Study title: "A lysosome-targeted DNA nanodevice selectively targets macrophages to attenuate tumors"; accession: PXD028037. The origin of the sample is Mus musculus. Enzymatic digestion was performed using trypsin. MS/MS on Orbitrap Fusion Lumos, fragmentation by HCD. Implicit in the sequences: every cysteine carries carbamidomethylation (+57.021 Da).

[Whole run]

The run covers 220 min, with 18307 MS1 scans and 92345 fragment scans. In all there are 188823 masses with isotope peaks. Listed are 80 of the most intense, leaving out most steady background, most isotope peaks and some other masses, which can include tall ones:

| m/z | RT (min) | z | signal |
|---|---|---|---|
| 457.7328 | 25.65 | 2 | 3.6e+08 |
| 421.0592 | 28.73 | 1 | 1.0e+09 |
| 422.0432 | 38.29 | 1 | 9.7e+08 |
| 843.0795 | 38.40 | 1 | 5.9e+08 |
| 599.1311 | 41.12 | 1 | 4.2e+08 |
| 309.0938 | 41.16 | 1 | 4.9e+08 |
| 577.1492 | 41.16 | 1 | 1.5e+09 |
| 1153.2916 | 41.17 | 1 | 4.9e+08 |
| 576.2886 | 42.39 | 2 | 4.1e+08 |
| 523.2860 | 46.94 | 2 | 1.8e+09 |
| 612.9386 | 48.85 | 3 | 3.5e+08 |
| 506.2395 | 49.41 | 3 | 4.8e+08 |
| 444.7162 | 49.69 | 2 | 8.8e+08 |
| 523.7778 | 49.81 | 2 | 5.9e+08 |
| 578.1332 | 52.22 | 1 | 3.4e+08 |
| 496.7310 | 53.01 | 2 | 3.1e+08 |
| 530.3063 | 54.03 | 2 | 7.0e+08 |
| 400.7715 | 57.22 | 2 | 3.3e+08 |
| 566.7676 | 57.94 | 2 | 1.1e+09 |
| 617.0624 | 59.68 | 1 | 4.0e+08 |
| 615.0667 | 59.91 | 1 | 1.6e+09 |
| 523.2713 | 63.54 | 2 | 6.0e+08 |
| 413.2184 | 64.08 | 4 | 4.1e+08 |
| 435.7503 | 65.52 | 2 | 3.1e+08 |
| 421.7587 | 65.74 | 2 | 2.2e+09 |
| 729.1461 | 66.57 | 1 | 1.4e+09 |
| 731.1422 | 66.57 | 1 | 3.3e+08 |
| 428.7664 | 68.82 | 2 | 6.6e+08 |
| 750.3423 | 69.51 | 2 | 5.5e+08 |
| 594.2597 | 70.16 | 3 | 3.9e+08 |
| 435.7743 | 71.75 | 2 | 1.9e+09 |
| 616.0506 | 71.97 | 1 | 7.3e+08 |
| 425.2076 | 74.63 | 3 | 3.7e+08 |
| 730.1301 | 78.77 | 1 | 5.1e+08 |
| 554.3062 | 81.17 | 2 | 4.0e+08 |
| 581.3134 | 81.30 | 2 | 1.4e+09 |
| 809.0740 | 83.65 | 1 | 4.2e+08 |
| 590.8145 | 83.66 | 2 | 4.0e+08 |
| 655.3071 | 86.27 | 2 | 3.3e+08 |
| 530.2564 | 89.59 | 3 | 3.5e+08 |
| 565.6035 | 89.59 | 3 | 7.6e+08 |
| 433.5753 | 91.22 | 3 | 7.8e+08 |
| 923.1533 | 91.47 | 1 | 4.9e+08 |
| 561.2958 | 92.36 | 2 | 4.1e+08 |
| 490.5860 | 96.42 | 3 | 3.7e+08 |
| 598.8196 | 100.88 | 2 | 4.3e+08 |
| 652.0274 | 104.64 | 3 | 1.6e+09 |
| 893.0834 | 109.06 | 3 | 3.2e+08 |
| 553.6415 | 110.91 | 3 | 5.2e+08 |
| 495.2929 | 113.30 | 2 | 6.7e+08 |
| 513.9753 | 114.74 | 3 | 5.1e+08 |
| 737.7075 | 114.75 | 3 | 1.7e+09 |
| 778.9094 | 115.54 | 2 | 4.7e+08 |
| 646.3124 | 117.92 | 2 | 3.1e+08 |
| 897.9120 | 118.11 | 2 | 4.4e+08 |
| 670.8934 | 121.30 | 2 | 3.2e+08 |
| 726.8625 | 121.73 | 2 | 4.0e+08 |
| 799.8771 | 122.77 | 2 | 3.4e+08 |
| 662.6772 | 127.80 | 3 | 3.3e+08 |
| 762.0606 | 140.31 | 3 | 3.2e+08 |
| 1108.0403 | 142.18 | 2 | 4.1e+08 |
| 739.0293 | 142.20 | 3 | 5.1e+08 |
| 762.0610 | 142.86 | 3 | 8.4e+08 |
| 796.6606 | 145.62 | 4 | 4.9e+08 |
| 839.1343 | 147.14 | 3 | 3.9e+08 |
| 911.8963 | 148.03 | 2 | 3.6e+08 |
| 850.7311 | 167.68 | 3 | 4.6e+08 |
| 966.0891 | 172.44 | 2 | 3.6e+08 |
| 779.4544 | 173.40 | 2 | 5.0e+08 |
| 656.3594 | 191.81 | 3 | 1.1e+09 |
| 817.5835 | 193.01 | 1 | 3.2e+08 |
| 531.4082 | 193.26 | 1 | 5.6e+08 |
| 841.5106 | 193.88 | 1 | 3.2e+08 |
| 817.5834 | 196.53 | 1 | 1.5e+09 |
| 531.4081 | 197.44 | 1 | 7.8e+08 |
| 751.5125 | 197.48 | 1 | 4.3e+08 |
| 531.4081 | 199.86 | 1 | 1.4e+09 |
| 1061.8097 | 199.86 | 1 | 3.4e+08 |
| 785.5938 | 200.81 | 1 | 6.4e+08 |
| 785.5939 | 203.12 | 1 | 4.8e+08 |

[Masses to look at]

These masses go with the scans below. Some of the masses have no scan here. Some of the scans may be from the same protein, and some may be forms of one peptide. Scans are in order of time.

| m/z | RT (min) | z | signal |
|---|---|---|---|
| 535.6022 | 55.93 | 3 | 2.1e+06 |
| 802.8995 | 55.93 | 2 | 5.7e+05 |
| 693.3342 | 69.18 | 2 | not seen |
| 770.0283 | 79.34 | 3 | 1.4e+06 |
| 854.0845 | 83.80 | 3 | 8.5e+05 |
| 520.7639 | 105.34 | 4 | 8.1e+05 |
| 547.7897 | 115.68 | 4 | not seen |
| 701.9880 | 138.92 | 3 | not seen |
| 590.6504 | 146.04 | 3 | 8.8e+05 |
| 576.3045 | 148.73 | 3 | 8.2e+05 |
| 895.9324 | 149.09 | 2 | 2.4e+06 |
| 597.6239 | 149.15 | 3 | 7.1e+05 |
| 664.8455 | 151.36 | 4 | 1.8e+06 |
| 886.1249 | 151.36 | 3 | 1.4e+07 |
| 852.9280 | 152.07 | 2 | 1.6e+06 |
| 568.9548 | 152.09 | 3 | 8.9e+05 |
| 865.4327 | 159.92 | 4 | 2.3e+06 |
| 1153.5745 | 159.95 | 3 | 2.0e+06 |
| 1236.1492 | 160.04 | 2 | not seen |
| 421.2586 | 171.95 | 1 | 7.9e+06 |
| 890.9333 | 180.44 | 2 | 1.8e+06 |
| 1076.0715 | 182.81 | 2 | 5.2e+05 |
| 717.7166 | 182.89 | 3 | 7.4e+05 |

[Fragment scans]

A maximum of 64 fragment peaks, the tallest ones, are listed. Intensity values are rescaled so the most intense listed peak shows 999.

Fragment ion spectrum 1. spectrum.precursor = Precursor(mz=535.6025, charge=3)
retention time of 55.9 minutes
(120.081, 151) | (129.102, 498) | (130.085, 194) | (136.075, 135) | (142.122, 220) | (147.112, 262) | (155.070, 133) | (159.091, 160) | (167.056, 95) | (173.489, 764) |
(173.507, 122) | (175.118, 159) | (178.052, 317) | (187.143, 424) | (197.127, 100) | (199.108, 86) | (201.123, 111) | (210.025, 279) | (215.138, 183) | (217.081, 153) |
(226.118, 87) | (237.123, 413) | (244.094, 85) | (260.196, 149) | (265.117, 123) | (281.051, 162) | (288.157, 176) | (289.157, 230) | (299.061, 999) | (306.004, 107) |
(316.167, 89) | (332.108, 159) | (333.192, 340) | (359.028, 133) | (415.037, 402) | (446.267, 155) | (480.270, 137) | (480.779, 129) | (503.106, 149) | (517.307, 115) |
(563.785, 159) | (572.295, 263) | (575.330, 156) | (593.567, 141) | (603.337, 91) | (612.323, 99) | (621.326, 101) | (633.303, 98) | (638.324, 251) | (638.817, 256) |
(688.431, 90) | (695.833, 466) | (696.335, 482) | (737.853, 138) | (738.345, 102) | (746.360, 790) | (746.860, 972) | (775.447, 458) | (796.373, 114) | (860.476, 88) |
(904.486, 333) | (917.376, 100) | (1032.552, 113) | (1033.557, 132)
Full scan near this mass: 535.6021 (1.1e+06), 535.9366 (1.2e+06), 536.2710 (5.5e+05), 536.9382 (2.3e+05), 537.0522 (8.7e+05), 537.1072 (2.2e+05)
Match: ITDDQQESLNKWK [99%]
Source protein: Lupus La protein homolog (Ssb, P32067)
Fragment assignments:
(120.081, 151) unknown | (129.102, 498) y1-H2O | (130.085, 194) y1-NH3 | (136.075, 135) unknown | (142.122, 220) unknown | (147.112, 262) y1 | (155.070, 133) unknown | (159.091, 160) immonium W | (167.056, 95) unknown | (173.489, 764) unknown |
(173.507, 122) unknown | (175.118, 159) unknown | (178.052, 317) unknown | (187.143, 424) a2 | (197.127, 100) b2-H2O | (199.108, 86) unknown | (201.123, 111) unknown | (210.025, 279) unknown | (215.138, 183) b2 | (217.081, 153) unknown |
(226.118, 87) unknown | (237.123, 413) unknown | (244.094, 85) unknown | (260.196, 149) unknown | (265.117, 123) unknown | (281.051, 162) unknown | (288.157, 176) unknown | (289.157, 230) unknown | (299.061, 999) unknown | (306.004, 107) unknown |
(316.167, 89) y2-NH3 | (332.108, 159) internal-TDD | (333.192, 340) y2 | (359.028, 133) unknown | (415.037, 402) unknown | (446.267, 155) unknown | (480.270, 137) unknown | (480.779, 129) unknown | (503.106, 149) unknown | (517.307, 115) unknown |
(563.785, 159) unknown | (572.295, 263) y9-NH3++ | (575.330, 156) y4 | (593.567, 141) unknown | (603.337, 91) unknown | (612.323, 99) unknown | (621.326, 101) unknown | (633.303, 98) unknown | (638.324, 251) y10++ | (638.817, 256) unknown |
(688.431, 90) unknown | (695.833, 466) y11++ | (696.335, 482) y11++ M+1 | (737.853, 138) y12-NH3++ | (738.345, 102) unknown | (746.360, 790) y12++ | (746.860, 972) y12++ M+1 | (775.447, 458) y6 | (796.373, 114) unknown | (860.476, 88) unknown |
(904.486, 333) y7 | (917.376, 100) b8 | (1032.552, 113) y8 | (1033.557, 132) y8 M+1

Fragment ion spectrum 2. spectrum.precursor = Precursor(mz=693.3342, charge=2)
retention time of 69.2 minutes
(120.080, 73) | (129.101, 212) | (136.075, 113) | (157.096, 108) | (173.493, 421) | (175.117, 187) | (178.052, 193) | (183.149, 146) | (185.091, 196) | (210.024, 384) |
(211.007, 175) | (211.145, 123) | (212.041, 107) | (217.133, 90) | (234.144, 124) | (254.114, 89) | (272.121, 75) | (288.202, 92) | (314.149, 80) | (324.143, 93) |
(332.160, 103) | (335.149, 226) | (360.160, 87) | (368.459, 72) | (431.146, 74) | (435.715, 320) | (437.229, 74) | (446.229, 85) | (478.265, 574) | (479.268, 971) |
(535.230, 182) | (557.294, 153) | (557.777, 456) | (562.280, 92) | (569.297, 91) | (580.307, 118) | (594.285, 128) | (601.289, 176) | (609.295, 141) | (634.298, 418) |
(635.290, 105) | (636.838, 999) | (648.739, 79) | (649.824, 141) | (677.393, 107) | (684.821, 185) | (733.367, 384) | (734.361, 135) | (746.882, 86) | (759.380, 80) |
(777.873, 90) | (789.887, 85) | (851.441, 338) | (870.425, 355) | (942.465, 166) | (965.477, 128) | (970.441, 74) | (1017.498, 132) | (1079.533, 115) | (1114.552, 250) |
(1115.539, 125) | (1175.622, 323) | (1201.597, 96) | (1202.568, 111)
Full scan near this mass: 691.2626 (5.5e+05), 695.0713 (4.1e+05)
Match: SPSPFHVVAECR [99%]
Source protein: Aspartyl aminopeptidase (Dnpep, Q9Z2W0)
Fragment assignments:
(120.080, 73) immonium F | (129.101, 212) unknown | (136.075, 113) unknown | (157.096, 108) a2 | (173.493, 421) unknown | (175.117, 187) y1 | (178.052, 193) unknown | (183.149, 146) unknown | (185.091, 196) b2 | (210.024, 384) unknown |
(211.007, 175) unknown | (211.145, 123) unknown | (212.041, 107) unknown | (217.133, 90) unknown | (234.144, 124) unknown | (254.114, 89) b3-H2O | (272.121, 75) b3 | (288.202, 92) unknown | (314.149, 80) internal-SPF-H2O | (324.143, 93) unknown |
(332.160, 103) internal-SPF | (335.149, 226) y2 | (360.160, 87) unknown | (368.459, 72) unknown | (431.146, 74) unknown | (435.715, 320) y7++ | (437.229, 74) unknown | (446.229, 85) unknown | (478.265, 574) unknown | (479.268, 971) unknown |
(535.230, 182) y4 | (557.294, 153) unknown | (557.777, 456) y9++ | (562.280, 92) unknown | (569.297, 91) unknown | (580.307, 118) unknown | (594.285, 128) unknown | (601.289, 176) y10++ | (609.295, 141) unknown | (634.298, 418) y5 |
(635.290, 105) b6-H2O | (636.838, 999) unknown | (648.739, 79) unknown | (649.824, 141) y11++ | (677.393, 107) unknown | (684.821, 185) precursor-NH3++ | (733.367, 384) y6 | (734.361, 135) b7-H2O | (746.882, 86) unknown | (759.380, 80) unknown |
(777.873, 90) unknown | (789.887, 85) unknown | (851.441, 338) b8 | (870.425, 355) y7 | (942.465, 166) unknown | (965.477, 128) unknown | (970.441, 74) unknown | (1017.498, 132) y8 | (1079.533, 115) unknown | (1114.552, 250) y9 |
(1115.539, 125) unknown | (1175.622, 323) unknown | (1201.597, 96) y10 | (1202.568, 111) unknown

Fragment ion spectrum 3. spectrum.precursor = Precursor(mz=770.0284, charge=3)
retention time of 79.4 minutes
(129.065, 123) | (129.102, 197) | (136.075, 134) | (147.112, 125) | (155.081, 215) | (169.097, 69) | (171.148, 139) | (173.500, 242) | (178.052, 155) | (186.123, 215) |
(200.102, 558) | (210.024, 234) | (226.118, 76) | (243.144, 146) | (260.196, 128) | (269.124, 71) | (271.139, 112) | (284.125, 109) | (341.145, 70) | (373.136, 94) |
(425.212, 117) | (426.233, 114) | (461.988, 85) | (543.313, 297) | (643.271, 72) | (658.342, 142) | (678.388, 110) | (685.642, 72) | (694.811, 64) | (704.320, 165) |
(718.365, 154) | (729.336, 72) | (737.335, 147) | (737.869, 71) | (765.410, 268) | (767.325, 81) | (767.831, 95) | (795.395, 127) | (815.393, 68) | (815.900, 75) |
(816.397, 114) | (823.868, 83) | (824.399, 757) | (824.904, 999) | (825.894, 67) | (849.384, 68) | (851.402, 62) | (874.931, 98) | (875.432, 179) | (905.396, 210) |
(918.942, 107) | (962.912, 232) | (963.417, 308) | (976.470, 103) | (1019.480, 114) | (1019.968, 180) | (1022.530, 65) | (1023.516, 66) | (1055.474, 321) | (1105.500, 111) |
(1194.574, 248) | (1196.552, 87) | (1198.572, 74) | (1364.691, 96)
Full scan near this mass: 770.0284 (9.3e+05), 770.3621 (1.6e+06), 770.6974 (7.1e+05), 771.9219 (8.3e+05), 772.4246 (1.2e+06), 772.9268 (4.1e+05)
Match: AGAASDSTPDAGIGDNLHDGPEIK [99%]
Source protein: Ahnak protein (Ahnak, Q8R2L7)
Fragment assignments:
(129.065, 123) b2 | (129.102, 197) y1-H2O | (136.075, 134) unknown | (147.112, 125) y1 | (155.081, 215) unknown | (169.097, 69) unknown | (171.148, 139) unknown | (173.500, 242) unknown | (178.052, 155) unknown | (186.123, 215) unknown |
(200.102, 558) b3 | (210.024, 234) unknown | (226.118, 76) unknown | (243.144, 146) a4 | (260.196, 128) y2 | (269.124, 71) unknown | (271.139, 112) b4 | (284.125, 109) internal-PDA | (341.145, 70) internal-PDAG | (373.136, 94) unknown |
(425.212, 117) unknown | (426.233, 114) unknown | (461.988, 85) unknown | (543.313, 297) y5 | (643.271, 72) b8-H2O | (658.342, 142) y6 | (678.388, 110) unknown | (685.642, 72) unknown | (694.811, 64) unknown | (704.320, 165) unknown |
(718.365, 154) y14++ | (729.336, 72) unknown | (737.335, 147) unknown | (737.869, 71) unknown | (765.410, 268) unknown | (767.325, 81) unknown | (767.831, 95) unknown | (795.395, 127) y7 | (815.393, 68) y16-H2O++ | (815.900, 75) y16-NH3++ |
(816.397, 114) y16-NH3++ M+1 | (823.868, 83) unknown | (824.399, 757) y16++ | (824.904, 999) y16++ M+1 | (825.894, 67) unknown | (849.384, 68) unknown | (851.402, 62) unknown | (874.931, 98) y17++ | (875.432, 179) y17++ M+1 | (905.396, 210) unknown |
(918.942, 107) unknown | (962.912, 232) unknown | (963.417, 308) unknown | (976.470, 103) unknown | (1019.480, 114) y20++ | (1019.968, 180) unknown | (1022.530, 65) y9 | (1023.516, 66) unknown | (1055.474, 321) unknown | (1105.500, 111) unknown |
(1194.574, 248) y11 | (1196.552, 87) unknown | (1198.572, 74) unknown | (1364.691, 96) y13

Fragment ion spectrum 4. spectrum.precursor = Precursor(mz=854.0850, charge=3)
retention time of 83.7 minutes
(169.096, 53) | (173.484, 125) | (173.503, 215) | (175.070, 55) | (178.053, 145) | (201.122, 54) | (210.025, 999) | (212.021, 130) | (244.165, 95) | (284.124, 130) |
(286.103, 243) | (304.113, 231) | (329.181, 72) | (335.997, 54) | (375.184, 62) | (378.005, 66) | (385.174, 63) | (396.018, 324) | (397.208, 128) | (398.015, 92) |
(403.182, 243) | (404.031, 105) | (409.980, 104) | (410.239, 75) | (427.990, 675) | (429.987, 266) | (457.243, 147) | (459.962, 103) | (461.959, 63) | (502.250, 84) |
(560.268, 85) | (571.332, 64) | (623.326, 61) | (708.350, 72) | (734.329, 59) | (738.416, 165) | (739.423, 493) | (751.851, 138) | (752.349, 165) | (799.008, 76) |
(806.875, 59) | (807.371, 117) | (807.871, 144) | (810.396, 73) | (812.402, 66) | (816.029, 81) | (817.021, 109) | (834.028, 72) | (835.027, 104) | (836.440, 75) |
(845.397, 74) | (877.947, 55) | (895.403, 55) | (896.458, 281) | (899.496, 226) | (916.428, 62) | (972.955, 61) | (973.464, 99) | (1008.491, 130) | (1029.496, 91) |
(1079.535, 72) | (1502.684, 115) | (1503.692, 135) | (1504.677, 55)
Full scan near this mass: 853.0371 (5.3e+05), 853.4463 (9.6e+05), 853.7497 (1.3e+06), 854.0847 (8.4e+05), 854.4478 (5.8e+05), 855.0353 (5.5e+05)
Match: SSEVVLNTVQPSSLDCNDQNKPK picked at isotope +1 [90%]
Source protein: Ahnak protein (Ahnak, Q8R2L7)
Fragment assignments:
(169.096, 53) unknown | (173.484, 125) unknown | (173.503, 215) unknown | (175.070, 55) b2 | (178.053, 145) unknown | (201.122, 54) unknown | (210.025, 999) unknown | (212.021, 130) unknown | (244.165, 95) y2 | (284.124, 130) unknown |
(286.103, 243) b3-H2O | (304.113, 231) b3 | (329.181, 72) unknown | (335.997, 54) unknown | (375.184, 62) a4 | (378.005, 66) unknown | (385.174, 63) b4-H2O | (396.018, 324) unknown | (397.208, 128) unknown | (398.015, 92) unknown |
(403.182, 243) b4 | (404.031, 105) unknown | (409.980, 104) unknown | (410.239, 75) unknown | (427.990, 675) unknown | (429.987, 266) unknown | (457.243, 147) unknown | (459.962, 103) unknown | (461.959, 63) unknown | (502.250, 84) b5 |
(560.268, 85) unknown | (571.332, 64) unknown | (623.326, 61) unknown | (708.350, 72) unknown | (734.329, 59) unknown | (738.416, 165) unknown | (739.423, 493) unknown | (751.851, 138) y13++ | (752.349, 165) y13++ M+1 | (799.008, 76) unknown |
(806.875, 59) y14-H2O++ | (807.371, 117) y14-NH3++ | (807.871, 144) y14-NH3++ M+1 | (810.396, 73) unknown | (812.402, 66) unknown | (816.029, 81) unknown | (817.021, 109) unknown | (834.028, 72) unknown | (835.027, 104) unknown | (836.440, 75) unknown |
(845.397, 74) unknown | (877.947, 55) unknown | (895.403, 55) unknown | (896.458, 281) unknown | (899.496, 226) unknown | (916.428, 62) unknown | (972.955, 61) y17++ | (973.464, 99) y17++ M+1 | (1008.491, 130) unknown | (1029.496, 91) y18++ |
(1079.535, 72) unknown | (1502.684, 115) y13 | (1503.692, 135) y13 M+1 | (1504.677, 55) unknown

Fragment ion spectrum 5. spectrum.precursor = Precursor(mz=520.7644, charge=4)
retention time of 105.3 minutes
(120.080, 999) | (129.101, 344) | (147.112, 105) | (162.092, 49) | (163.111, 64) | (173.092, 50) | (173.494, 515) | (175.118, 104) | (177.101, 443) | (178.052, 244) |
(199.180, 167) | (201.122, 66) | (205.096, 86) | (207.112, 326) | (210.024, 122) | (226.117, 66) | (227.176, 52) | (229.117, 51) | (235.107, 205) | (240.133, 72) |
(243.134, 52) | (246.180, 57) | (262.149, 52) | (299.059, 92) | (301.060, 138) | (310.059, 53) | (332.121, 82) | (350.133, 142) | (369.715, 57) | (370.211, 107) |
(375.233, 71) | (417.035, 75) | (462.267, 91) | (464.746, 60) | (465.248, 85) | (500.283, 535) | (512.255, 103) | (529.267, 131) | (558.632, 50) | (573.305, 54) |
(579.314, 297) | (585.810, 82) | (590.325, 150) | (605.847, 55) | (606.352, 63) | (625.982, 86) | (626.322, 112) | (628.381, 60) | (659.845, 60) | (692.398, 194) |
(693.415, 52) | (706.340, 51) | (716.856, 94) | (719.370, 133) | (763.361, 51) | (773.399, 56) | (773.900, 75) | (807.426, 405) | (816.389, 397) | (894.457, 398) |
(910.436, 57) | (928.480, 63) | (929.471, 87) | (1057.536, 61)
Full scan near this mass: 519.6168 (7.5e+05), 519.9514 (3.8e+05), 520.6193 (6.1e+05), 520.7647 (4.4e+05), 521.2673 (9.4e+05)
Match: GFSDKLDFLEGDQKPVER [99%]
Source protein: Probable rRNA-processing protein EBP2 (Ebna1bp2, Q9D903)
Fragment assignments:
(120.080, 999) immonium F | (129.101, 344) unknown | (147.112, 105) unknown | (162.092, 49) unknown | (163.111, 64) unknown | (173.092, 50) unknown | (173.494, 515) unknown | (175.118, 104) y1 | (177.101, 443) a2 | (178.052, 244) unknown |
(199.180, 167) unknown | (201.122, 66) unknown | (205.096, 86) b2 | (207.112, 326) unknown | (210.024, 122) unknown | (226.117, 66) unknown | (227.176, 52) unknown | (229.117, 51) unknown | (235.107, 205) unknown | (240.133, 72) unknown |
(243.134, 52) unknown | (246.180, 57) unknown | (262.149, 52) unknown | (299.059, 92) unknown | (301.060, 138) unknown | (310.059, 53) unknown | (332.121, 82) internal-FSD-H2O | (350.133, 142) internal-FSD | (369.715, 57) y6-H2O++ | (370.211, 107) y6-NH3++ |
(375.233, 71) unknown | (417.035, 75) unknown | (462.267, 91) unknown | (464.746, 60) y8++ | (465.248, 85) unknown | (500.283, 535) y4 | (512.255, 103) b9++ | (529.267, 131) y9++ | (558.632, 50) y14+++ | (573.305, 54) unknown |
(579.314, 297) unknown | (585.810, 82) y10++ | (590.325, 150) unknown | (605.847, 55) unknown | (606.352, 63) unknown | (625.982, 86) y16+++ | (626.322, 112) unknown | (628.381, 60) y5 | (659.845, 60) unknown | (692.398, 194) unknown |
(693.415, 52) unknown | (706.340, 51) unknown | (716.856, 94) y12++ | (719.370, 133) unknown | (763.361, 51) b7 | (773.399, 56) y13++ | (773.900, 75) y13++ M+1 | (807.426, 405) unknown | (816.389, 397) unknown | (894.457, 398) unknown |
(910.436, 57) b8 | (928.480, 63) y8 | (929.471, 87) y16-H2O++ | (1057.536, 61) y9

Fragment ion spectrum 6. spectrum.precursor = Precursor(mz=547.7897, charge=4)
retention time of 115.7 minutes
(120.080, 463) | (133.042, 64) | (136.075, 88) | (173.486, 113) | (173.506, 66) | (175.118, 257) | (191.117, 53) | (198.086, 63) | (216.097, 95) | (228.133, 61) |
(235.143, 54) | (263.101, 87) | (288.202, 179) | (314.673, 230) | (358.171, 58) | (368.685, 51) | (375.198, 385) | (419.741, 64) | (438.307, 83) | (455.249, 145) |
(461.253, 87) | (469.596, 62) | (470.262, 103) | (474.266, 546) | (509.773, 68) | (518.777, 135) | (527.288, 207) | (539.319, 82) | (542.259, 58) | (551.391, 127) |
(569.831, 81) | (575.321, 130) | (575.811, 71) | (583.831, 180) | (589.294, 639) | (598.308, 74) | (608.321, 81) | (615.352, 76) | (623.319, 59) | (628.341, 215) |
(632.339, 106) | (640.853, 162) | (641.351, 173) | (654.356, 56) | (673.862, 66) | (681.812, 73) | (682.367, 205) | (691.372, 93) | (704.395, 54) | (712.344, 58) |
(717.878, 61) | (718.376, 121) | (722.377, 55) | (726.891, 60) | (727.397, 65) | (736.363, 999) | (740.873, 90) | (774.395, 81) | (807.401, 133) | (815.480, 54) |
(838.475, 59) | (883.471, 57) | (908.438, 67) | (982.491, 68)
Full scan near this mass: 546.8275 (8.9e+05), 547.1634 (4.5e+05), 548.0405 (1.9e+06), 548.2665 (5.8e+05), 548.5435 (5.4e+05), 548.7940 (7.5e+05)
Match: LRKDDPLTNLNTAFDVAER [99%]
Source protein: Alpha-actinin-1 (Actn1, Q7TPR4)
Fragment assignments:
(120.080, 463) immonium F | (133.042, 64) unknown | (136.075, 88) unknown | (173.486, 113) unknown | (173.506, 66) unknown | (175.118, 257) y1 | (191.117, 53) unknown | (198.086, 63) internal-TN-H2O | (216.097, 95) internal-TN | (228.133, 61) internal-NL |
(235.143, 54) unknown | (263.101, 87) internal-FD | (288.202, 179) unknown | (314.673, 230) b5++ | (358.171, 58) y3-NH3 | (368.685, 51) y6++ | (375.198, 385) y3 | (419.741, 64) b7++ | (438.307, 83) unknown | (455.249, 145) unknown |
(461.253, 87) b12+++ | (469.596, 62) unknown | (470.262, 103) b8++ | (474.266, 546) y4 | (509.773, 68) unknown | (518.777, 135) b9-NH3++ | (527.288, 207) b9++ | (539.319, 82) internal-PLTNL | (542.259, 58) unknown | (551.391, 127) unknown |
(569.831, 81) unknown | (575.321, 130) b10-NH3++ | (575.811, 71) unknown | (583.831, 180) b10++ | (589.294, 639) y5 | (598.308, 74) unknown | (608.321, 81) unknown | (615.352, 76) unknown | (623.319, 59) unknown | (628.341, 215) b5 |
(632.339, 106) b11-NH3++ | (640.853, 162) b11++ | (641.351, 173) b11++ M+1 | (654.356, 56) unknown | (673.862, 66) unknown | (681.812, 73) unknown | (682.367, 205) b12-H2O++ | (691.372, 93) b12++ | (704.395, 54) unknown | (712.344, 58) unknown |
(717.878, 61) b13-H2O++ | (718.376, 121) b13-NH3++ | (722.377, 55) unknown | (726.891, 60) b13++ | (727.397, 65) b13++ M+1 | (736.363, 999) y6 | (740.873, 90) unknown | (774.395, 81) unknown | (807.401, 133) y7 | (815.480, 54) unknown |
(838.475, 59) b7 | (883.471, 57) unknown | (908.438, 67) y8 | (982.491, 68) unknown
Apparently also in the isolation window: KPLVLCGDLNVAHEEIDLR [z=4] - 288.202 (y2); 438.307 (b4); 551.391 (b5); 774.395 (y6); 883.471 (b8); 982.491 (y8)

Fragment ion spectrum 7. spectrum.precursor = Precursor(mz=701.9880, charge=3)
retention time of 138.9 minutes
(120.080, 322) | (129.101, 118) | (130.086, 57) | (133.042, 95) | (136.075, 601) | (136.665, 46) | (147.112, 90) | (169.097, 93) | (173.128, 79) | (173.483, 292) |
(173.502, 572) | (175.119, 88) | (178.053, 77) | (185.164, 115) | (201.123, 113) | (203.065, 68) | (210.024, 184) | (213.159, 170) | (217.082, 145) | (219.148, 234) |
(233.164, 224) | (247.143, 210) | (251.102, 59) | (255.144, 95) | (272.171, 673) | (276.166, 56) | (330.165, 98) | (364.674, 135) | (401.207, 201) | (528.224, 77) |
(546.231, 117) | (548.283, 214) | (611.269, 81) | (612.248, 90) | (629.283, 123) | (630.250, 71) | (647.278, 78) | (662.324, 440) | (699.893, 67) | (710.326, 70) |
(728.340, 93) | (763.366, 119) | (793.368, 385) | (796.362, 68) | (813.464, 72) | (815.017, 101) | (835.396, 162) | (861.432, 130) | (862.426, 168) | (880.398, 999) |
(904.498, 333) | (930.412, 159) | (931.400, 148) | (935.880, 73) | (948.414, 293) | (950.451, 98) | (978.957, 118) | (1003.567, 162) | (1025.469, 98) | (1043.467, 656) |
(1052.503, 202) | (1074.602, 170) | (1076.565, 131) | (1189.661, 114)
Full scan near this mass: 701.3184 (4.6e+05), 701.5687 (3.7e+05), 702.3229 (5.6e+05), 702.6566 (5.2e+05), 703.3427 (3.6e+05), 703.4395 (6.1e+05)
Match: QGCTVTVSDLYSMNFEPR [99%]
Source protein: Ribosyldihydronicotinamide dehydrogenase [quinone] (Nqo2, Q9JI75)
Fragment assignments:
(120.080, 322) immonium F | (129.101, 118) unknown | (130.086, 57) unknown | (133.042, 95) immonium C(cam) | (136.075, 601) immonium Y | (136.665, 46) unknown | (147.112, 90) unknown | (169.097, 93) unknown | (173.128, 79) internal-TV-CO | (173.483, 292) unknown |
(173.502, 572) unknown | (175.119, 88) y1 | (178.053, 77) unknown | (185.164, 115) unknown | (201.123, 113) internal-TV | (203.065, 68) internal-SD | (210.024, 184) unknown | (213.159, 170) unknown | (217.082, 145) unknown | (219.148, 234) unknown |
(233.164, 224) unknown | (247.143, 210) unknown | (251.102, 59) internal-YS | (255.144, 95) y2-NH3 | (272.171, 673) y2 | (276.166, 56) unknown | (330.165, 98) unknown | (364.674, 135) unknown | (401.207, 201) y3 | (528.224, 77) b5-H2O |
(546.231, 117) b5 | (548.283, 214) y4 | (611.269, 81) unknown | (612.248, 90) unknown | (629.283, 123) b6-H2O | (630.250, 71) b6-NH3 | (647.278, 78) b6 | (662.324, 440) y5 | (699.893, 67) unknown | (710.326, 70) unknown |
(728.340, 93) b7-H2O | (763.366, 119) unknown | (793.368, 385) y6 | (796.362, 68) unknown | (813.464, 72) unknown | (815.017, 101) unknown | (835.396, 162) unknown | (861.432, 130) unknown | (862.426, 168) unknown | (880.398, 999) y7 |
(904.498, 333) unknown | (930.412, 159) b9-H2O | (931.400, 148) b9-NH3 | (935.880, 73) unknown | (948.414, 293) b9 | (950.451, 98) unknown | (978.957, 118) unknown | (1003.567, 162) unknown | (1025.469, 98) y8-H2O | (1043.467, 656) y8 |
(1052.503, 202) unknown | (1074.602, 170) unknown | (1076.565, 131) unknown | (1189.661, 114) unknown
Apparently also in the isolation window: SELAVSSELDLLK [z=2] - 147.112 (y1); 217.082 (b2); 330.165 (b3); 904.498 (y8); 1003.567 (y9); 1074.602 (y10)

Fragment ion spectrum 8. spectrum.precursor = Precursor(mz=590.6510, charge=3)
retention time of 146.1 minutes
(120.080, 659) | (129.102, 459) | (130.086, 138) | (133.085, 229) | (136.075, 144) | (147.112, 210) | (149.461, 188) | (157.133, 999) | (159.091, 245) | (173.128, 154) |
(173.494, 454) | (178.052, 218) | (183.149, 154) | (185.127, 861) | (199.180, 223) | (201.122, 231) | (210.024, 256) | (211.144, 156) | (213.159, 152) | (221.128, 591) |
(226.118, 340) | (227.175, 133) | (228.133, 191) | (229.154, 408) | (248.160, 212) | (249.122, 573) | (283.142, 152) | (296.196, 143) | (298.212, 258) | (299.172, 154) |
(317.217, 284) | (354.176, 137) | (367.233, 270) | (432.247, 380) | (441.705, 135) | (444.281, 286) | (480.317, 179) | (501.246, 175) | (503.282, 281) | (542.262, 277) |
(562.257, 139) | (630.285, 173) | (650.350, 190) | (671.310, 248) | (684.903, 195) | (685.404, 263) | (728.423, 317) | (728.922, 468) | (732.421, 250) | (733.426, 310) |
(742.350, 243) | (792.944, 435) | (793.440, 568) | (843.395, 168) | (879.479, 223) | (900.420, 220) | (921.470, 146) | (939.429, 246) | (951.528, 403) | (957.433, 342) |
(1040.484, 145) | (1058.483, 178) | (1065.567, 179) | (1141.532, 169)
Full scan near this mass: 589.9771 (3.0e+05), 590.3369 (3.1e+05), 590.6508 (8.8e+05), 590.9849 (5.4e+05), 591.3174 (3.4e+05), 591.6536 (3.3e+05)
Match: LALLSLTTGGTAEMYTK [99%]
Source protein: Ribosyldihydronicotinamide dehydrogenase [quinone] (Nqo2, Q9JI75)
Fragment assignments:
(120.080, 659) unknown | (129.102, 459) y1-H2O | (130.086, 138) y1-NH3 | (133.085, 229) unknown | (136.075, 144) immonium Y | (147.112, 210) y1 | (149.461, 188) unknown | (157.133, 999) a2 | (159.091, 245) unknown | (173.128, 154) unknown |
(173.494, 454) unknown | (178.052, 218) unknown | (183.149, 154) unknown | (185.127, 861) b2 | (199.180, 223) unknown | (201.122, 231) unknown | (210.024, 256) unknown | (211.144, 156) unknown | (213.159, 152) unknown | (221.128, 591) unknown |
(226.118, 340) unknown | (227.175, 133) unknown | (228.133, 191) unknown | (229.154, 408) unknown | (248.160, 212) y2 | (249.122, 573) unknown | (283.142, 152) unknown | (296.196, 143) unknown | (298.212, 258) b3 | (299.172, 154) unknown |
(317.217, 284) unknown | (354.176, 137) unknown | (367.233, 270) unknown | (432.247, 380) unknown | (441.705, 135) y8-H2O++ | (444.281, 286) unknown | (480.317, 179) b5-H2O | (501.246, 175) unknown | (503.282, 281) unknown | (542.262, 277) y4 |
(562.257, 139) unknown | (630.285, 173) unknown | (650.350, 190) unknown | (671.310, 248) y5 | (684.903, 195) unknown | (685.404, 263) unknown | (728.423, 317) unknown | (728.922, 468) unknown | (732.421, 250) unknown | (733.426, 310) unknown |
(742.350, 243) y6 | (792.944, 435) unknown | (793.440, 568) unknown | (843.395, 168) y7 | (879.479, 223) unknown | (900.420, 220) y8 | (921.470, 146) unknown | (939.429, 246) y9-H2O | (951.528, 403) unknown | (957.433, 342) y9 |
(1040.484, 145) y10-H2O | (1058.483, 178) y10 | (1065.567, 179) unknown | (1141.532, 169) y11-H2O

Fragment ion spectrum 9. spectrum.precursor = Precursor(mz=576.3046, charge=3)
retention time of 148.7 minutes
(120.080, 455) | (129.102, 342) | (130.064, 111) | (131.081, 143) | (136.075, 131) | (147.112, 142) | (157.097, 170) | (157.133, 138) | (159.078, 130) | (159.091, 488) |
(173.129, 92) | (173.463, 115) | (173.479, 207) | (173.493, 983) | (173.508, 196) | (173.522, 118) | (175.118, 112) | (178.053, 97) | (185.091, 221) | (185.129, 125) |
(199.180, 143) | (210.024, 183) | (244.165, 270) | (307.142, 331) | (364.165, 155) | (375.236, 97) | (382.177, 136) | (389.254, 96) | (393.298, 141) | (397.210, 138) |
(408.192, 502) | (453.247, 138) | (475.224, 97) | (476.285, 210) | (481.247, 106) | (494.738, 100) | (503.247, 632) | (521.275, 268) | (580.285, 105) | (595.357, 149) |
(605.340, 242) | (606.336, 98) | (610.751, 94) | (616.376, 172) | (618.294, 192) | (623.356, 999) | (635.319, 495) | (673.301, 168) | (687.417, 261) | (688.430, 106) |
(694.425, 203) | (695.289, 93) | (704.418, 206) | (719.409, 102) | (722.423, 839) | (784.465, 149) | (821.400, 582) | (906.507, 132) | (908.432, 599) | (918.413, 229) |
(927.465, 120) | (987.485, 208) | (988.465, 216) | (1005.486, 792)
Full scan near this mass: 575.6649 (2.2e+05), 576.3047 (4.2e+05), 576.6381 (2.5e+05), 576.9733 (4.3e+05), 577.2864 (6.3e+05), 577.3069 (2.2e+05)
Match: KLFSFVPSWNLTCK [99%]
Source protein: Apoptosis-associated speck-like protein containing a CARD (Pycard, Q9EPB4)
Fragment assignments:
(120.080, 455) immonium F | (129.102, 342) y1-H2O | (130.064, 111) unknown | (131.081, 143) unknown | (136.075, 131) unknown | (147.112, 142) y1 | (157.097, 170) internal-PS-CO | (157.133, 138) unknown | (159.078, 130) unknown | (159.091, 488) immonium W |
(173.129, 92) unknown | (173.463, 115) unknown | (173.479, 207) unknown | (173.493, 983) unknown | (173.508, 196) unknown | (173.522, 118) unknown | (175.118, 112) unknown | (178.053, 97) unknown | (185.091, 221) internal-PS | (185.129, 125) unknown |
(199.180, 143) unknown | (210.024, 183) unknown | (244.165, 270) unknown | (307.142, 331) y2 | (364.165, 155) internal-FSF-H2O | (375.236, 97) unknown | (382.177, 136) internal-FSF | (389.254, 96) b3 | (393.298, 141) unknown | (397.210, 138) unknown |
(408.192, 502) y3 | (453.247, 138) unknown | (475.224, 97) unknown | (476.285, 210) b4 | (481.247, 106) internal-FSFV | (494.738, 100) y8-NH3++ | (503.247, 632) y8++ | (521.275, 268) y4 | (580.285, 105) unknown | (595.357, 149) a5 |
(605.340, 242) b5-H2O | (606.336, 98) b5-NH3 | (610.751, 94) unknown | (616.376, 172) unknown | (618.294, 192) y5-NH3 | (623.356, 999) b5 | (635.319, 495) y5 | (673.301, 168) unknown | (687.417, 261) unknown | (688.430, 106) unknown |
(694.425, 203) a6 | (695.289, 93) unknown | (704.418, 206) b6-H2O | (719.409, 102) unknown | (722.423, 839) b6 | (784.465, 149) unknown | (821.400, 582) y6 | (906.507, 132) b8 | (908.432, 599) y7 | (918.413, 229) unknown |
(927.465, 120) unknown | (987.485, 208) y8-H2O | (988.465, 216) y8-NH3 | (1005.486, 792) y8

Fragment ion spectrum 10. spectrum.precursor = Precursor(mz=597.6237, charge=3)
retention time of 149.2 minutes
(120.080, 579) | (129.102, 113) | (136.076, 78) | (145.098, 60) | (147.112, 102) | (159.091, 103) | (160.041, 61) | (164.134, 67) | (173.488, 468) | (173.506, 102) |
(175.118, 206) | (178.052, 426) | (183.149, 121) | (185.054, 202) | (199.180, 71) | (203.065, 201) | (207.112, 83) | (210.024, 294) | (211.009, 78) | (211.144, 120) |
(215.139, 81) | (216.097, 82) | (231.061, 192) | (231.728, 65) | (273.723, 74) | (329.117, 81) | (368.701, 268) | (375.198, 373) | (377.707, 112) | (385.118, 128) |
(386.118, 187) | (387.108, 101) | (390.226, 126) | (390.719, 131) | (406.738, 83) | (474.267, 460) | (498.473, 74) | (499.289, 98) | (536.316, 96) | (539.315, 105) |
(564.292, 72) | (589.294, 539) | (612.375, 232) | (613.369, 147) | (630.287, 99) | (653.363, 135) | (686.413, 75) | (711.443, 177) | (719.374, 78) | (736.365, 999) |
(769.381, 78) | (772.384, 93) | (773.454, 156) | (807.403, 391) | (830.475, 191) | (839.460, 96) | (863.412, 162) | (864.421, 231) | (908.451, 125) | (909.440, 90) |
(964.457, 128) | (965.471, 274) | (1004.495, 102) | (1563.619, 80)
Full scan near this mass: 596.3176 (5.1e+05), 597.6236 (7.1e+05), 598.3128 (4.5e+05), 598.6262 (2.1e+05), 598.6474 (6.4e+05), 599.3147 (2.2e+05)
Against scan 6, this peptide measures about 397.28 Da lighter. Recurring here: that scan's y1, y3, y4, y5, y6, y7 and y8. Moved by the same mass: that scan's b5 to 231.061 (b2 here).
Match: DDPLTNLNTAFDVAER [99%]
Source protein: Alpha-actinin-1 (Actn1, Q7TPR4)
Fragment assignments:
(120.080, 579) immonium F | (129.102, 113) unknown | (136.076, 78) unknown | (145.098, 60) unknown | (147.112, 102) unknown | (159.091, 103) unknown | (160.041, 61) unknown | (164.134, 67) unknown | (173.488, 468) unknown | (173.506, 102) unknown |
(175.118, 206) y1 | (178.052, 426) unknown | (183.149, 121) unknown | (185.054, 202) unknown | (199.180, 71) unknown | (203.065, 201) a2 | (207.112, 83) unknown | (210.024, 294) unknown | (211.009, 78) unknown | (211.144, 120) unknown |
(215.139, 81) unknown | (216.097, 82) unknown | (231.061, 192) b2 | (231.728, 65) unknown | (273.723, 74) unknown | (329.117, 81) unknown | (368.701, 268) unknown | (375.198, 373) y3 | (377.707, 112) unknown | (385.118, 128) unknown |
(386.118, 187) unknown | (387.108, 101) unknown | (390.226, 126) unknown | (390.719, 131) unknown | (406.738, 83) unknown | (474.267, 460) y4 | (498.473, 74) unknown | (499.289, 98) unknown | (536.316, 96) unknown | (539.315, 105) internal-PLTNL |
(564.292, 72) unknown | (589.294, 539) y5 | (612.375, 232) unknown | (613.369, 147) unknown | (630.287, 99) unknown | (653.363, 135) internal-PLTNLN | (686.413, 75) unknown | (711.443, 177) unknown | (719.374, 78) unknown | (736.365, 999) y6 |
(769.381, 78) b7 | (772.384, 93) y14-NH3++ | (773.454, 156) unknown | (807.403, 391) y7 | (830.475, 191) unknown | (839.460, 96) unknown | (863.412, 162) unknown | (864.421, 231) unknown | (908.451, 125) y8 | (909.440, 90) unknown |
(964.457, 128) unknown | (965.471, 274) unknown | (1004.495, 102) y9-H2O | (1563.619, 80) unknown

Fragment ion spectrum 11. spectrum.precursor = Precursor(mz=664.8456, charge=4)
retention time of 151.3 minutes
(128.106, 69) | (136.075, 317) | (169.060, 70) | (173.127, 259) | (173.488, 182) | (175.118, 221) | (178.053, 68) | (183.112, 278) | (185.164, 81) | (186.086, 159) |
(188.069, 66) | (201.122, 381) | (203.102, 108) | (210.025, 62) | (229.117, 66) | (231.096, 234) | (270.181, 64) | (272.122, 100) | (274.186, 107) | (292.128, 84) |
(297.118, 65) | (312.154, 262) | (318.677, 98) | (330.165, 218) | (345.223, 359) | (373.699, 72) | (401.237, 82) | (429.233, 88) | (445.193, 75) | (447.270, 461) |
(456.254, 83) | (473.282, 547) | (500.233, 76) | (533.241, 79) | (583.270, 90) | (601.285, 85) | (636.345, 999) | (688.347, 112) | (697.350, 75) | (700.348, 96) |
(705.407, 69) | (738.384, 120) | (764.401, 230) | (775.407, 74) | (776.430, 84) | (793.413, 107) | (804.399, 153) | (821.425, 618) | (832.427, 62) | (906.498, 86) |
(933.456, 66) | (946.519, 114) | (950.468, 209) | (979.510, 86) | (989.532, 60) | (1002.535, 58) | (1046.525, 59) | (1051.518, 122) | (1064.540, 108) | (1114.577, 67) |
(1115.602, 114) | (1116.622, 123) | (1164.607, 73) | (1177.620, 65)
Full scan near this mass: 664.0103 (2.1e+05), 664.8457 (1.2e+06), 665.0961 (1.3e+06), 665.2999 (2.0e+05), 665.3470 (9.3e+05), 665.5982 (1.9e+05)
Match: VTEVDGVLDALHGSVLTEGQYQAVR [99%]
Source protein: Apoptosis-associated speck-like protein containing a CARD (Pycard, Q9EPB4)
Fragment assignments:
(128.106, 69) unknown | (136.075, 317) immonium Y | (169.060, 70) unknown | (173.127, 259) a2 | (173.488, 182) unknown | (175.118, 221) y1 | (178.053, 68) unknown | (183.112, 278) b2-H2O | (185.164, 81) unknown | (186.086, 159) internal-GQ |
(188.069, 66) unknown | (201.122, 381) b2 | (203.102, 108) internal-TE-CO | (210.025, 62) unknown | (229.117, 66) internal-EV | (231.096, 234) internal-TE | (270.181, 64) internal-GVL | (272.122, 100) internal-VDG | (274.186, 107) y2 | (292.128, 84) internal-QY |
(297.118, 65) unknown | (312.154, 262) b3-H2O | (318.677, 98) y5++ | (330.165, 218) b3 | (345.223, 359) y3 | (373.699, 72) unknown | (401.237, 82) a4 | (429.233, 88) b4 | (445.193, 75) internal-TEVD | (447.270, 461) unknown |
(456.254, 83) y4-NH3 | (473.282, 547) y4 | (500.233, 76) unknown | (533.241, 79) unknown | (583.270, 90) b6-H2O | (601.285, 85) b6 | (636.345, 999) y5 | (688.347, 112) b14-H2O++ | (697.350, 75) b14++ | (700.348, 96) b7 |
(705.407, 69) unknown | (738.384, 120) unknown | (764.401, 230) y6 | (775.407, 74) unknown | (776.430, 84) unknown | (793.413, 107) unknown | (804.399, 153) y7-NH3 | (821.425, 618) y7 | (832.427, 62) unknown | (906.498, 86) unknown |
(933.456, 66) unknown | (946.519, 114) unknown | (950.468, 209) y8 | (979.510, 86) unknown | (989.532, 60) unknown | (1002.535, 58) unknown | (1046.525, 59) unknown | (1051.518, 122) y9 | (1064.540, 108) unknown | (1114.577, 67) y21++ |
(1115.602, 114) unknown | (1116.622, 123) unknown | (1164.607, 73) y10 | (1177.620, 65) unknown

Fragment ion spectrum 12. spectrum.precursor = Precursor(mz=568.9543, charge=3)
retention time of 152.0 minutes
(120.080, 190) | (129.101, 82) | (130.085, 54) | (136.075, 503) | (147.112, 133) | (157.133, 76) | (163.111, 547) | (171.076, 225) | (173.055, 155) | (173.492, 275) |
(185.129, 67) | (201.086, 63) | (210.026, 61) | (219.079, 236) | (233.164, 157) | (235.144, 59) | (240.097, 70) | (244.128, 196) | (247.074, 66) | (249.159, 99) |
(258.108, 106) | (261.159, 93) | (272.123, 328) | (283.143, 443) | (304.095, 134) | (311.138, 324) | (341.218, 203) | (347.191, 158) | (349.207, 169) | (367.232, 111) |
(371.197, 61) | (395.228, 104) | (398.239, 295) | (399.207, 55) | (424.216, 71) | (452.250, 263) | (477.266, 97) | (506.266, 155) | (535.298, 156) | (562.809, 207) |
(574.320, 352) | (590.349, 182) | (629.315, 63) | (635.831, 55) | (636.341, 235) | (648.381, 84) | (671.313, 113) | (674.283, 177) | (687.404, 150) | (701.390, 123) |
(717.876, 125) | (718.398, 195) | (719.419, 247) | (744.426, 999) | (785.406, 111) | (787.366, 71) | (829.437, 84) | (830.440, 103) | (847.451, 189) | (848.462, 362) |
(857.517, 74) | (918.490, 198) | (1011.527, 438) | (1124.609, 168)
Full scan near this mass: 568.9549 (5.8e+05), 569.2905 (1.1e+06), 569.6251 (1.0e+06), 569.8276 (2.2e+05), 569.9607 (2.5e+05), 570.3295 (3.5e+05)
Match: DMGLQELAEQLQTTK [99%]
Source protein: Apoptosis-associated speck-like protein containing a CARD (Pycard, Q9EPB4)
Fragment assignments:
(120.080, 190) unknown | (129.101, 82) y1-H2O | (130.085, 54) y1-NH3 | (136.075, 503) unknown | (147.112, 133) y1 | (157.133, 76) unknown | (163.111, 547) unknown | (171.076, 225) unknown | (173.055, 155) unknown | (173.492, 275) unknown |
(185.129, 67) unknown | (201.086, 63) unknown | (210.026, 61) unknown | (219.079, 236) a2 | (233.164, 157) unknown | (235.144, 59) unknown | (240.097, 70) unknown | (244.128, 196) unknown | (247.074, 66) b2 | (249.159, 99) unknown |
(258.108, 106) unknown | (261.159, 93) unknown | (272.123, 328) unknown | (283.143, 443) unknown | (304.095, 134) b3 | (311.138, 324) unknown | (341.218, 203) unknown | (347.191, 158) unknown | (349.207, 169) y3 | (367.232, 111) unknown |
(371.197, 61) unknown | (395.228, 104) unknown | (398.239, 295) unknown | (399.207, 55) unknown | (424.216, 71) unknown | (452.250, 263) unknown | (477.266, 97) y4 | (506.266, 155) unknown | (535.298, 156) unknown | (562.809, 207) unknown |
(574.320, 352) unknown | (590.349, 182) y5 | (629.315, 63) unknown | (635.831, 55) y11-H2O++ | (636.341, 235) unknown | (648.381, 84) unknown | (671.313, 113) unknown | (674.283, 177) b6 | (687.404, 150) unknown | (701.390, 123) y12++ |
(717.876, 125) unknown | (718.398, 195) unknown | (719.419, 247) unknown | (744.426, 999) unknown | (785.406, 111) unknown | (787.366, 71) b7 | (829.437, 84) y7-H2O | (830.440, 103) unknown | (847.451, 189) y7 | (848.462, 362) unknown |
(857.517, 74) unknown | (918.490, 198) y8 | (1011.527, 438) unknown | (1124.609, 168) unknown
Apparently also in the isolation window: DGVYFLYEALHGPPK [z=3] - 173.055 (b2); 272.123 (b3); 341.218 (y3); 398.239 (y4); 535.298 (y5); 648.381 (y6); 719.419 (y7); 848.462 (y8); 1011.527 (y9); 1124.609 (y10)

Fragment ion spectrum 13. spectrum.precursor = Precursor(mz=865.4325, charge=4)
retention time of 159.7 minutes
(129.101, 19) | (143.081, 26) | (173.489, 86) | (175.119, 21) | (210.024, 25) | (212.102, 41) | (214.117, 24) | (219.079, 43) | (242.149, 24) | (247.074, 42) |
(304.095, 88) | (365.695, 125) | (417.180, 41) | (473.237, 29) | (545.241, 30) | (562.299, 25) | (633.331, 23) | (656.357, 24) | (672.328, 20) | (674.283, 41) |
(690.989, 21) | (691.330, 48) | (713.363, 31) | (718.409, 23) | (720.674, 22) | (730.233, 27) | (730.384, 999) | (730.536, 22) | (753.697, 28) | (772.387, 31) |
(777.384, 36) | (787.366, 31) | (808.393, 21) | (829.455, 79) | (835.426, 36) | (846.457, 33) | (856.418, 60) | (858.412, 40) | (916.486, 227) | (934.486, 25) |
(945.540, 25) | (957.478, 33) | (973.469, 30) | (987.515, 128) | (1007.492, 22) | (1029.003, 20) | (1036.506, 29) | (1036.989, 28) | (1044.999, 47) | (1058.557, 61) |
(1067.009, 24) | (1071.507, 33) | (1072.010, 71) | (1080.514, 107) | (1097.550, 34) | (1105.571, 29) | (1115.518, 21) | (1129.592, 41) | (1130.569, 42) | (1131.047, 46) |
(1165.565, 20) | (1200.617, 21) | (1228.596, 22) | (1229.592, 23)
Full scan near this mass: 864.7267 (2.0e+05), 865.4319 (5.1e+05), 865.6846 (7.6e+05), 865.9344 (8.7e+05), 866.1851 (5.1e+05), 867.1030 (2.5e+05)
Compared with scan 12, the neutral mass is about 1753.86 Da heavier. Shared peaks include that scan's b2, b3, b6 and b7.
Match: DMGLQELAEQLQTTKEESGAVAAAASVPAQSTAR [99%]
Source protein: Apoptosis-associated speck-like protein containing a CARD (Pycard, Q9EPB4)
Fragment assignments:
(129.101, 19) unknown | (143.081, 26) internal-AA | (173.489, 86) unknown | (175.119, 21) y1 | (210.024, 25) unknown | (212.102, 41) unknown | (214.117, 24) internal-AAA | (219.079, 43) a2 | (242.149, 24) internal-LQ | (247.074, 42) b2 |
(304.095, 88) b3 | (365.695, 125) y7++ | (417.180, 41) b4 | (473.237, 29) unknown | (545.241, 30) b5 | (562.299, 25) y5 | (633.331, 23) y6 | (656.357, 24) unknown | (672.328, 20) unknown | (674.283, 41) b6 |
(690.989, 21) unknown | (691.330, 48) unknown | (713.363, 31) y7-NH3 | (718.409, 23) unknown | (720.674, 22) unknown | (730.233, 27) unknown | (730.384, 999) y7 | (730.536, 22) unknown | (753.697, 28) unknown | (772.387, 31) unknown |
(777.384, 36) unknown | (787.366, 31) b7 | (808.393, 21) unknown | (829.455, 79) y8 | (835.426, 36) unknown | (846.457, 33) unknown | (856.418, 60) unknown | (858.412, 40) b8 | (916.486, 227) y9 | (934.486, 25) unknown |
(945.540, 25) unknown | (957.478, 33) unknown | (973.469, 30) unknown | (987.515, 128) y10 | (1007.492, 22) b18-H2O++ | (1029.003, 20) unknown | (1036.506, 29) unknown | (1036.989, 28) unknown | (1044.999, 47) b19++ | (1058.557, 61) y11 |
(1067.009, 24) unknown | (1071.507, 33) b20-H2O++ | (1072.010, 71) b20-NH3++ | (1080.514, 107) b20++ | (1097.550, 34) unknown | (1105.571, 29) unknown | (1115.518, 21) b10 | (1129.592, 41) y12 | (1130.569, 42) unknown | (1131.047, 46) unknown |
(1165.565, 20) b22++ | (1200.617, 21) y13 | (1228.596, 22) b11 | (1229.592, 23) b11 M+1

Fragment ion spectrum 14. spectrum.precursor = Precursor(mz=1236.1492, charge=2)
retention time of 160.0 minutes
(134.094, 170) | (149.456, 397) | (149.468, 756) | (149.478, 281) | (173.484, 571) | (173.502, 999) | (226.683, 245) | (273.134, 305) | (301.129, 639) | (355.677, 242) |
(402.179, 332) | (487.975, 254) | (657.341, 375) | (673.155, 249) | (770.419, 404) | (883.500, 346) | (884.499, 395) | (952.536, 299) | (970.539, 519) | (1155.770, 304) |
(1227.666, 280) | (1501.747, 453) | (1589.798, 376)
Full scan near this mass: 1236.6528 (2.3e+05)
Match: no peptide assigned

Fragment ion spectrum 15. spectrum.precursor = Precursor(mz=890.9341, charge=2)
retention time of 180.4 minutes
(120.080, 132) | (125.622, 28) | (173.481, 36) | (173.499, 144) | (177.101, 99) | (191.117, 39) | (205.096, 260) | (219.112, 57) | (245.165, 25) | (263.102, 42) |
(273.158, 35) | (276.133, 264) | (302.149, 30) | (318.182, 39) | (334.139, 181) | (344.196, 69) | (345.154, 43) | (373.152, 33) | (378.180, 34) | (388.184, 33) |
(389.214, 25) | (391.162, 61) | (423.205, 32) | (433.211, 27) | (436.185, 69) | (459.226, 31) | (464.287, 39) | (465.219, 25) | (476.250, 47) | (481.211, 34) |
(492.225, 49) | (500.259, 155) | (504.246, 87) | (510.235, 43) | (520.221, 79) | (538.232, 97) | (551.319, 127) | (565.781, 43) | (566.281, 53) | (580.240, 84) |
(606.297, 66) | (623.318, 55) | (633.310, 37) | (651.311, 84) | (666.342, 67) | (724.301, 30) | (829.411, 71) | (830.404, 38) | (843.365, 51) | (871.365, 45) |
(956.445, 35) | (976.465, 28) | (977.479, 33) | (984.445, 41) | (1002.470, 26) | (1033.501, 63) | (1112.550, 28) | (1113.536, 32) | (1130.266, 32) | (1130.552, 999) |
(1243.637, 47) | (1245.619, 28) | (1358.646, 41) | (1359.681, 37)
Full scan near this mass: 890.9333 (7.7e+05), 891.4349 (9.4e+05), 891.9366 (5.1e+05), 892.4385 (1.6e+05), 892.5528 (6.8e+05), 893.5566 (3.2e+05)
Match: GFAFDIPGFYDSGFLK [99%]
Source protein: Ribosyldihydronicotinamide dehydrogenase [quinone] (Nqo2, Q9JI75)
Fragment assignments:
(120.080, 132) immonium F | (125.622, 28) unknown | (173.481, 36) unknown | (173.499, 144) unknown | (177.101, 99) a2 | (191.117, 39) internal-FA-CO | (205.096, 260) b2 | (219.112, 57) internal-FA | (245.165, 25) unknown | (263.102, 42) internal-FD |
(273.158, 35) unknown | (276.133, 264) b3 | (302.149, 30) internal-PGF | (318.182, 39) internal-GFL | (334.139, 181) internal-AFD | (344.196, 69) unknown | (345.154, 43) unknown | (373.152, 33) unknown | (378.180, 34) unknown | (388.184, 33) unknown |
(389.214, 25) unknown | (391.162, 61) unknown | (423.205, 32) b4 | (433.211, 27) unknown | (436.185, 69) unknown | (459.226, 31) unknown | (464.287, 39) y4 | (465.219, 25) unknown | (476.250, 47) unknown | (481.211, 34) internal-FAFD |
(492.225, 49) unknown | (500.259, 155) unknown | (504.246, 87) unknown | (510.235, 43) a5 | (520.221, 79) b5-H2O | (538.232, 97) b5 | (551.319, 127) y5 | (565.781, 43) y10++ | (566.281, 53) y10++ M+1 | (580.240, 84) internal-PGFYD |
(606.297, 66) unknown | (623.318, 55) a6 | (633.310, 37) b6-H2O | (651.311, 84) b6 | (666.342, 67) y6 | (724.301, 30) unknown | (829.411, 71) y7 | (830.404, 38) unknown | (843.365, 51) unknown | (871.365, 45) unknown |
(956.445, 35) unknown | (976.465, 28) y8 | (977.479, 33) unknown | (984.445, 41) unknown | (1002.470, 26) unknown | (1033.501, 63) y9 | (1112.550, 28) y10-H2O | (1113.536, 32) y10-NH3 | (1130.266, 32) unknown | (1130.552, 999) y10 |
(1243.637, 47) y11 | (1245.619, 28) unknown | (1358.646, 41) y12 | (1359.681, 37) unknown

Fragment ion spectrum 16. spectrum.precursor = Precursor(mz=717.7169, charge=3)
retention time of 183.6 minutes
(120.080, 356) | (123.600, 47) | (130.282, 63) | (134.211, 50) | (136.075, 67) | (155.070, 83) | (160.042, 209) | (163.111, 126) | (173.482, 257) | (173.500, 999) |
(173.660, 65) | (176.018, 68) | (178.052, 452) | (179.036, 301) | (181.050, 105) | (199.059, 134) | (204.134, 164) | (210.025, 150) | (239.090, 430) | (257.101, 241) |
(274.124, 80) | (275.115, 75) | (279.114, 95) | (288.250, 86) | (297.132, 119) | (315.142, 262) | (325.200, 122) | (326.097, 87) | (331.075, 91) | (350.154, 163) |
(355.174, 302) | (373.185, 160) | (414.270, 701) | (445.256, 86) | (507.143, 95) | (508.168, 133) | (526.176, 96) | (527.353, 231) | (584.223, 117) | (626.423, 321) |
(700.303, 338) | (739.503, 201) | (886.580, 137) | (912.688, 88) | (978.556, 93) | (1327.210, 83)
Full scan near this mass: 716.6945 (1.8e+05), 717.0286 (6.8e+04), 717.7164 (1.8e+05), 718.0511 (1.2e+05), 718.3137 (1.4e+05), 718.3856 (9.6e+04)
Match: FMALICEASGGGAFLVLPLGK [90%]
Source protein: Coronin-1A (Coro1a, O89053)
Fragment assignments:
(120.080, 356) immonium F | (123.600, 47) unknown | (130.282, 63) unknown | (134.211, 50) unknown | (136.075, 67) unknown | (155.070, 83) unknown | (160.042, 209) unknown | (163.111, 126) unknown | (173.482, 257) unknown | (173.500, 999) unknown |
(173.660, 65) unknown | (176.018, 68) unknown | (178.052, 452) unknown | (179.036, 301) unknown | (181.050, 105) unknown | (199.059, 134) unknown | (204.134, 164) y2 | (210.025, 150) unknown | (239.090, 430) unknown | (257.101, 241) unknown |
(274.124, 80) unknown | (275.115, 75) unknown | (279.114, 95) b2 | (288.250, 86) unknown | (297.132, 119) unknown | (315.142, 262) unknown | (325.200, 122) unknown | (326.097, 87) unknown | (331.075, 91) unknown | (350.154, 163) b3 |
(355.174, 302) unknown | (373.185, 160) unknown | (414.270, 701) y4 | (445.256, 86) unknown | (507.143, 95) unknown | (508.168, 133) unknown | (526.176, 96) unknown | (527.353, 231) y5 | (584.223, 117) unknown | (626.423, 321) y6 |
(700.303, 338) unknown | (739.503, 201) y7 | (886.580, 137) y8 | (912.688, 88) unknown | (978.556, 93) unknown | (1327.210, 83) unknown

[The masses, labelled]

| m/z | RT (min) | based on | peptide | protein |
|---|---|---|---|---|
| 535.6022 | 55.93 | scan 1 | ITDDQQESLNKWK | Ssb |
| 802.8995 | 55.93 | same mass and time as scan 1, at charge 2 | ITDDQQESLNKWK | Ssb |
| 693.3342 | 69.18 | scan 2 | SPSPFHVVAECR | Dnpep |
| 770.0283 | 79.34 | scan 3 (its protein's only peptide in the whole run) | AGAASDSTPDAGIGDNLHDGPEIK | Ahnak (rests on one peptide) |
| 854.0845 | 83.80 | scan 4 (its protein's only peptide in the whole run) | SSEVVLNTVQPSSLDCNDQNKPK picked at isotope +1 | Ahnak (rests on one peptide) |
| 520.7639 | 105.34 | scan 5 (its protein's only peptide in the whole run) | GFSDKLDFLEGDQKPVER | Ebna1bp2 (rests on one peptide) |
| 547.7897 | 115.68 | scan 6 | LRKDDPLTNLNTAFDVAER | Actn1 |
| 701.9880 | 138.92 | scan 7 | QGCTVTVSDLYSMNFEPR | Nqo2 |
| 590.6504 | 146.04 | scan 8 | LALLSLTTGGTAEMYTK | Nqo2 |
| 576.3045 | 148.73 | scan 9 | KLFSFVPSWNLTCK | Pycard |
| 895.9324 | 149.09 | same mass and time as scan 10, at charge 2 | DDPLTNLNTAFDVAER | Actn1 |
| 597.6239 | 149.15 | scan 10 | DDPLTNLNTAFDVAER | Actn1 |
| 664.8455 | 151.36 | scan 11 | VTEVDGVLDALHGSVLTEGQYQAVR | Pycard |
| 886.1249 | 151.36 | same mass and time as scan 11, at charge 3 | VTEVDGVLDALHGSVLTEGQYQAVR | Pycard |
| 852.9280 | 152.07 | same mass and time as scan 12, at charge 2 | DMGLQELAEQLQTTK | Pycard |
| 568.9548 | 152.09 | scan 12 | DMGLQELAEQLQTTK | Pycard |
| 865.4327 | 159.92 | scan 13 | DMGLQELAEQLQTTKEESGAVAAAASVPAQSTAR | Pycard |
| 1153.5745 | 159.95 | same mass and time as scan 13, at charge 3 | DMGLQELAEQLQTTKEESGAVAAAASVPAQSTAR | Pycard |
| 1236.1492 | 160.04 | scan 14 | unlabelled | - |
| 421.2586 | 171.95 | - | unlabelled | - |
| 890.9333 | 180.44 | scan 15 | GFAFDIPGFYDSGFLK | Nqo2 |
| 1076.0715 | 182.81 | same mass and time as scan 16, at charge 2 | FMALICEASGGGAFLVLPLGK | Coro1a |
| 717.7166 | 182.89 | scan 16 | FMALICEASGGGAFLVLPLGK | Coro1a |

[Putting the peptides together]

- Scans 3 and 4: 2 peptides of Ahnak protein (Ahnak, Q8R2L7). These scans cover residues 110-132 and 138-161 of its 173 residues.
- Scans 6 and 10: 2 peptides of Alpha-actinin-1 (Actn1, Q7TPR4). These scans cover residues 196-214 of its 892 residues.
- Scans 7, 8 and 15: 3 peptides of Ribosyldihydronicotinamide dehydrogenase [quinone] (Nqo2, Q9JI75). These scans cover residues 33-50, 124-139 and 142-158 of its 231 residues.
- Scans 9, 11, 12 and 13: 4 peptides of Apoptosis-associated speck-like protein containing a CARD (Pycard, Q9EPB4). These scans cover residues 75-108, 124-148 and 159-172 of its 193 residues.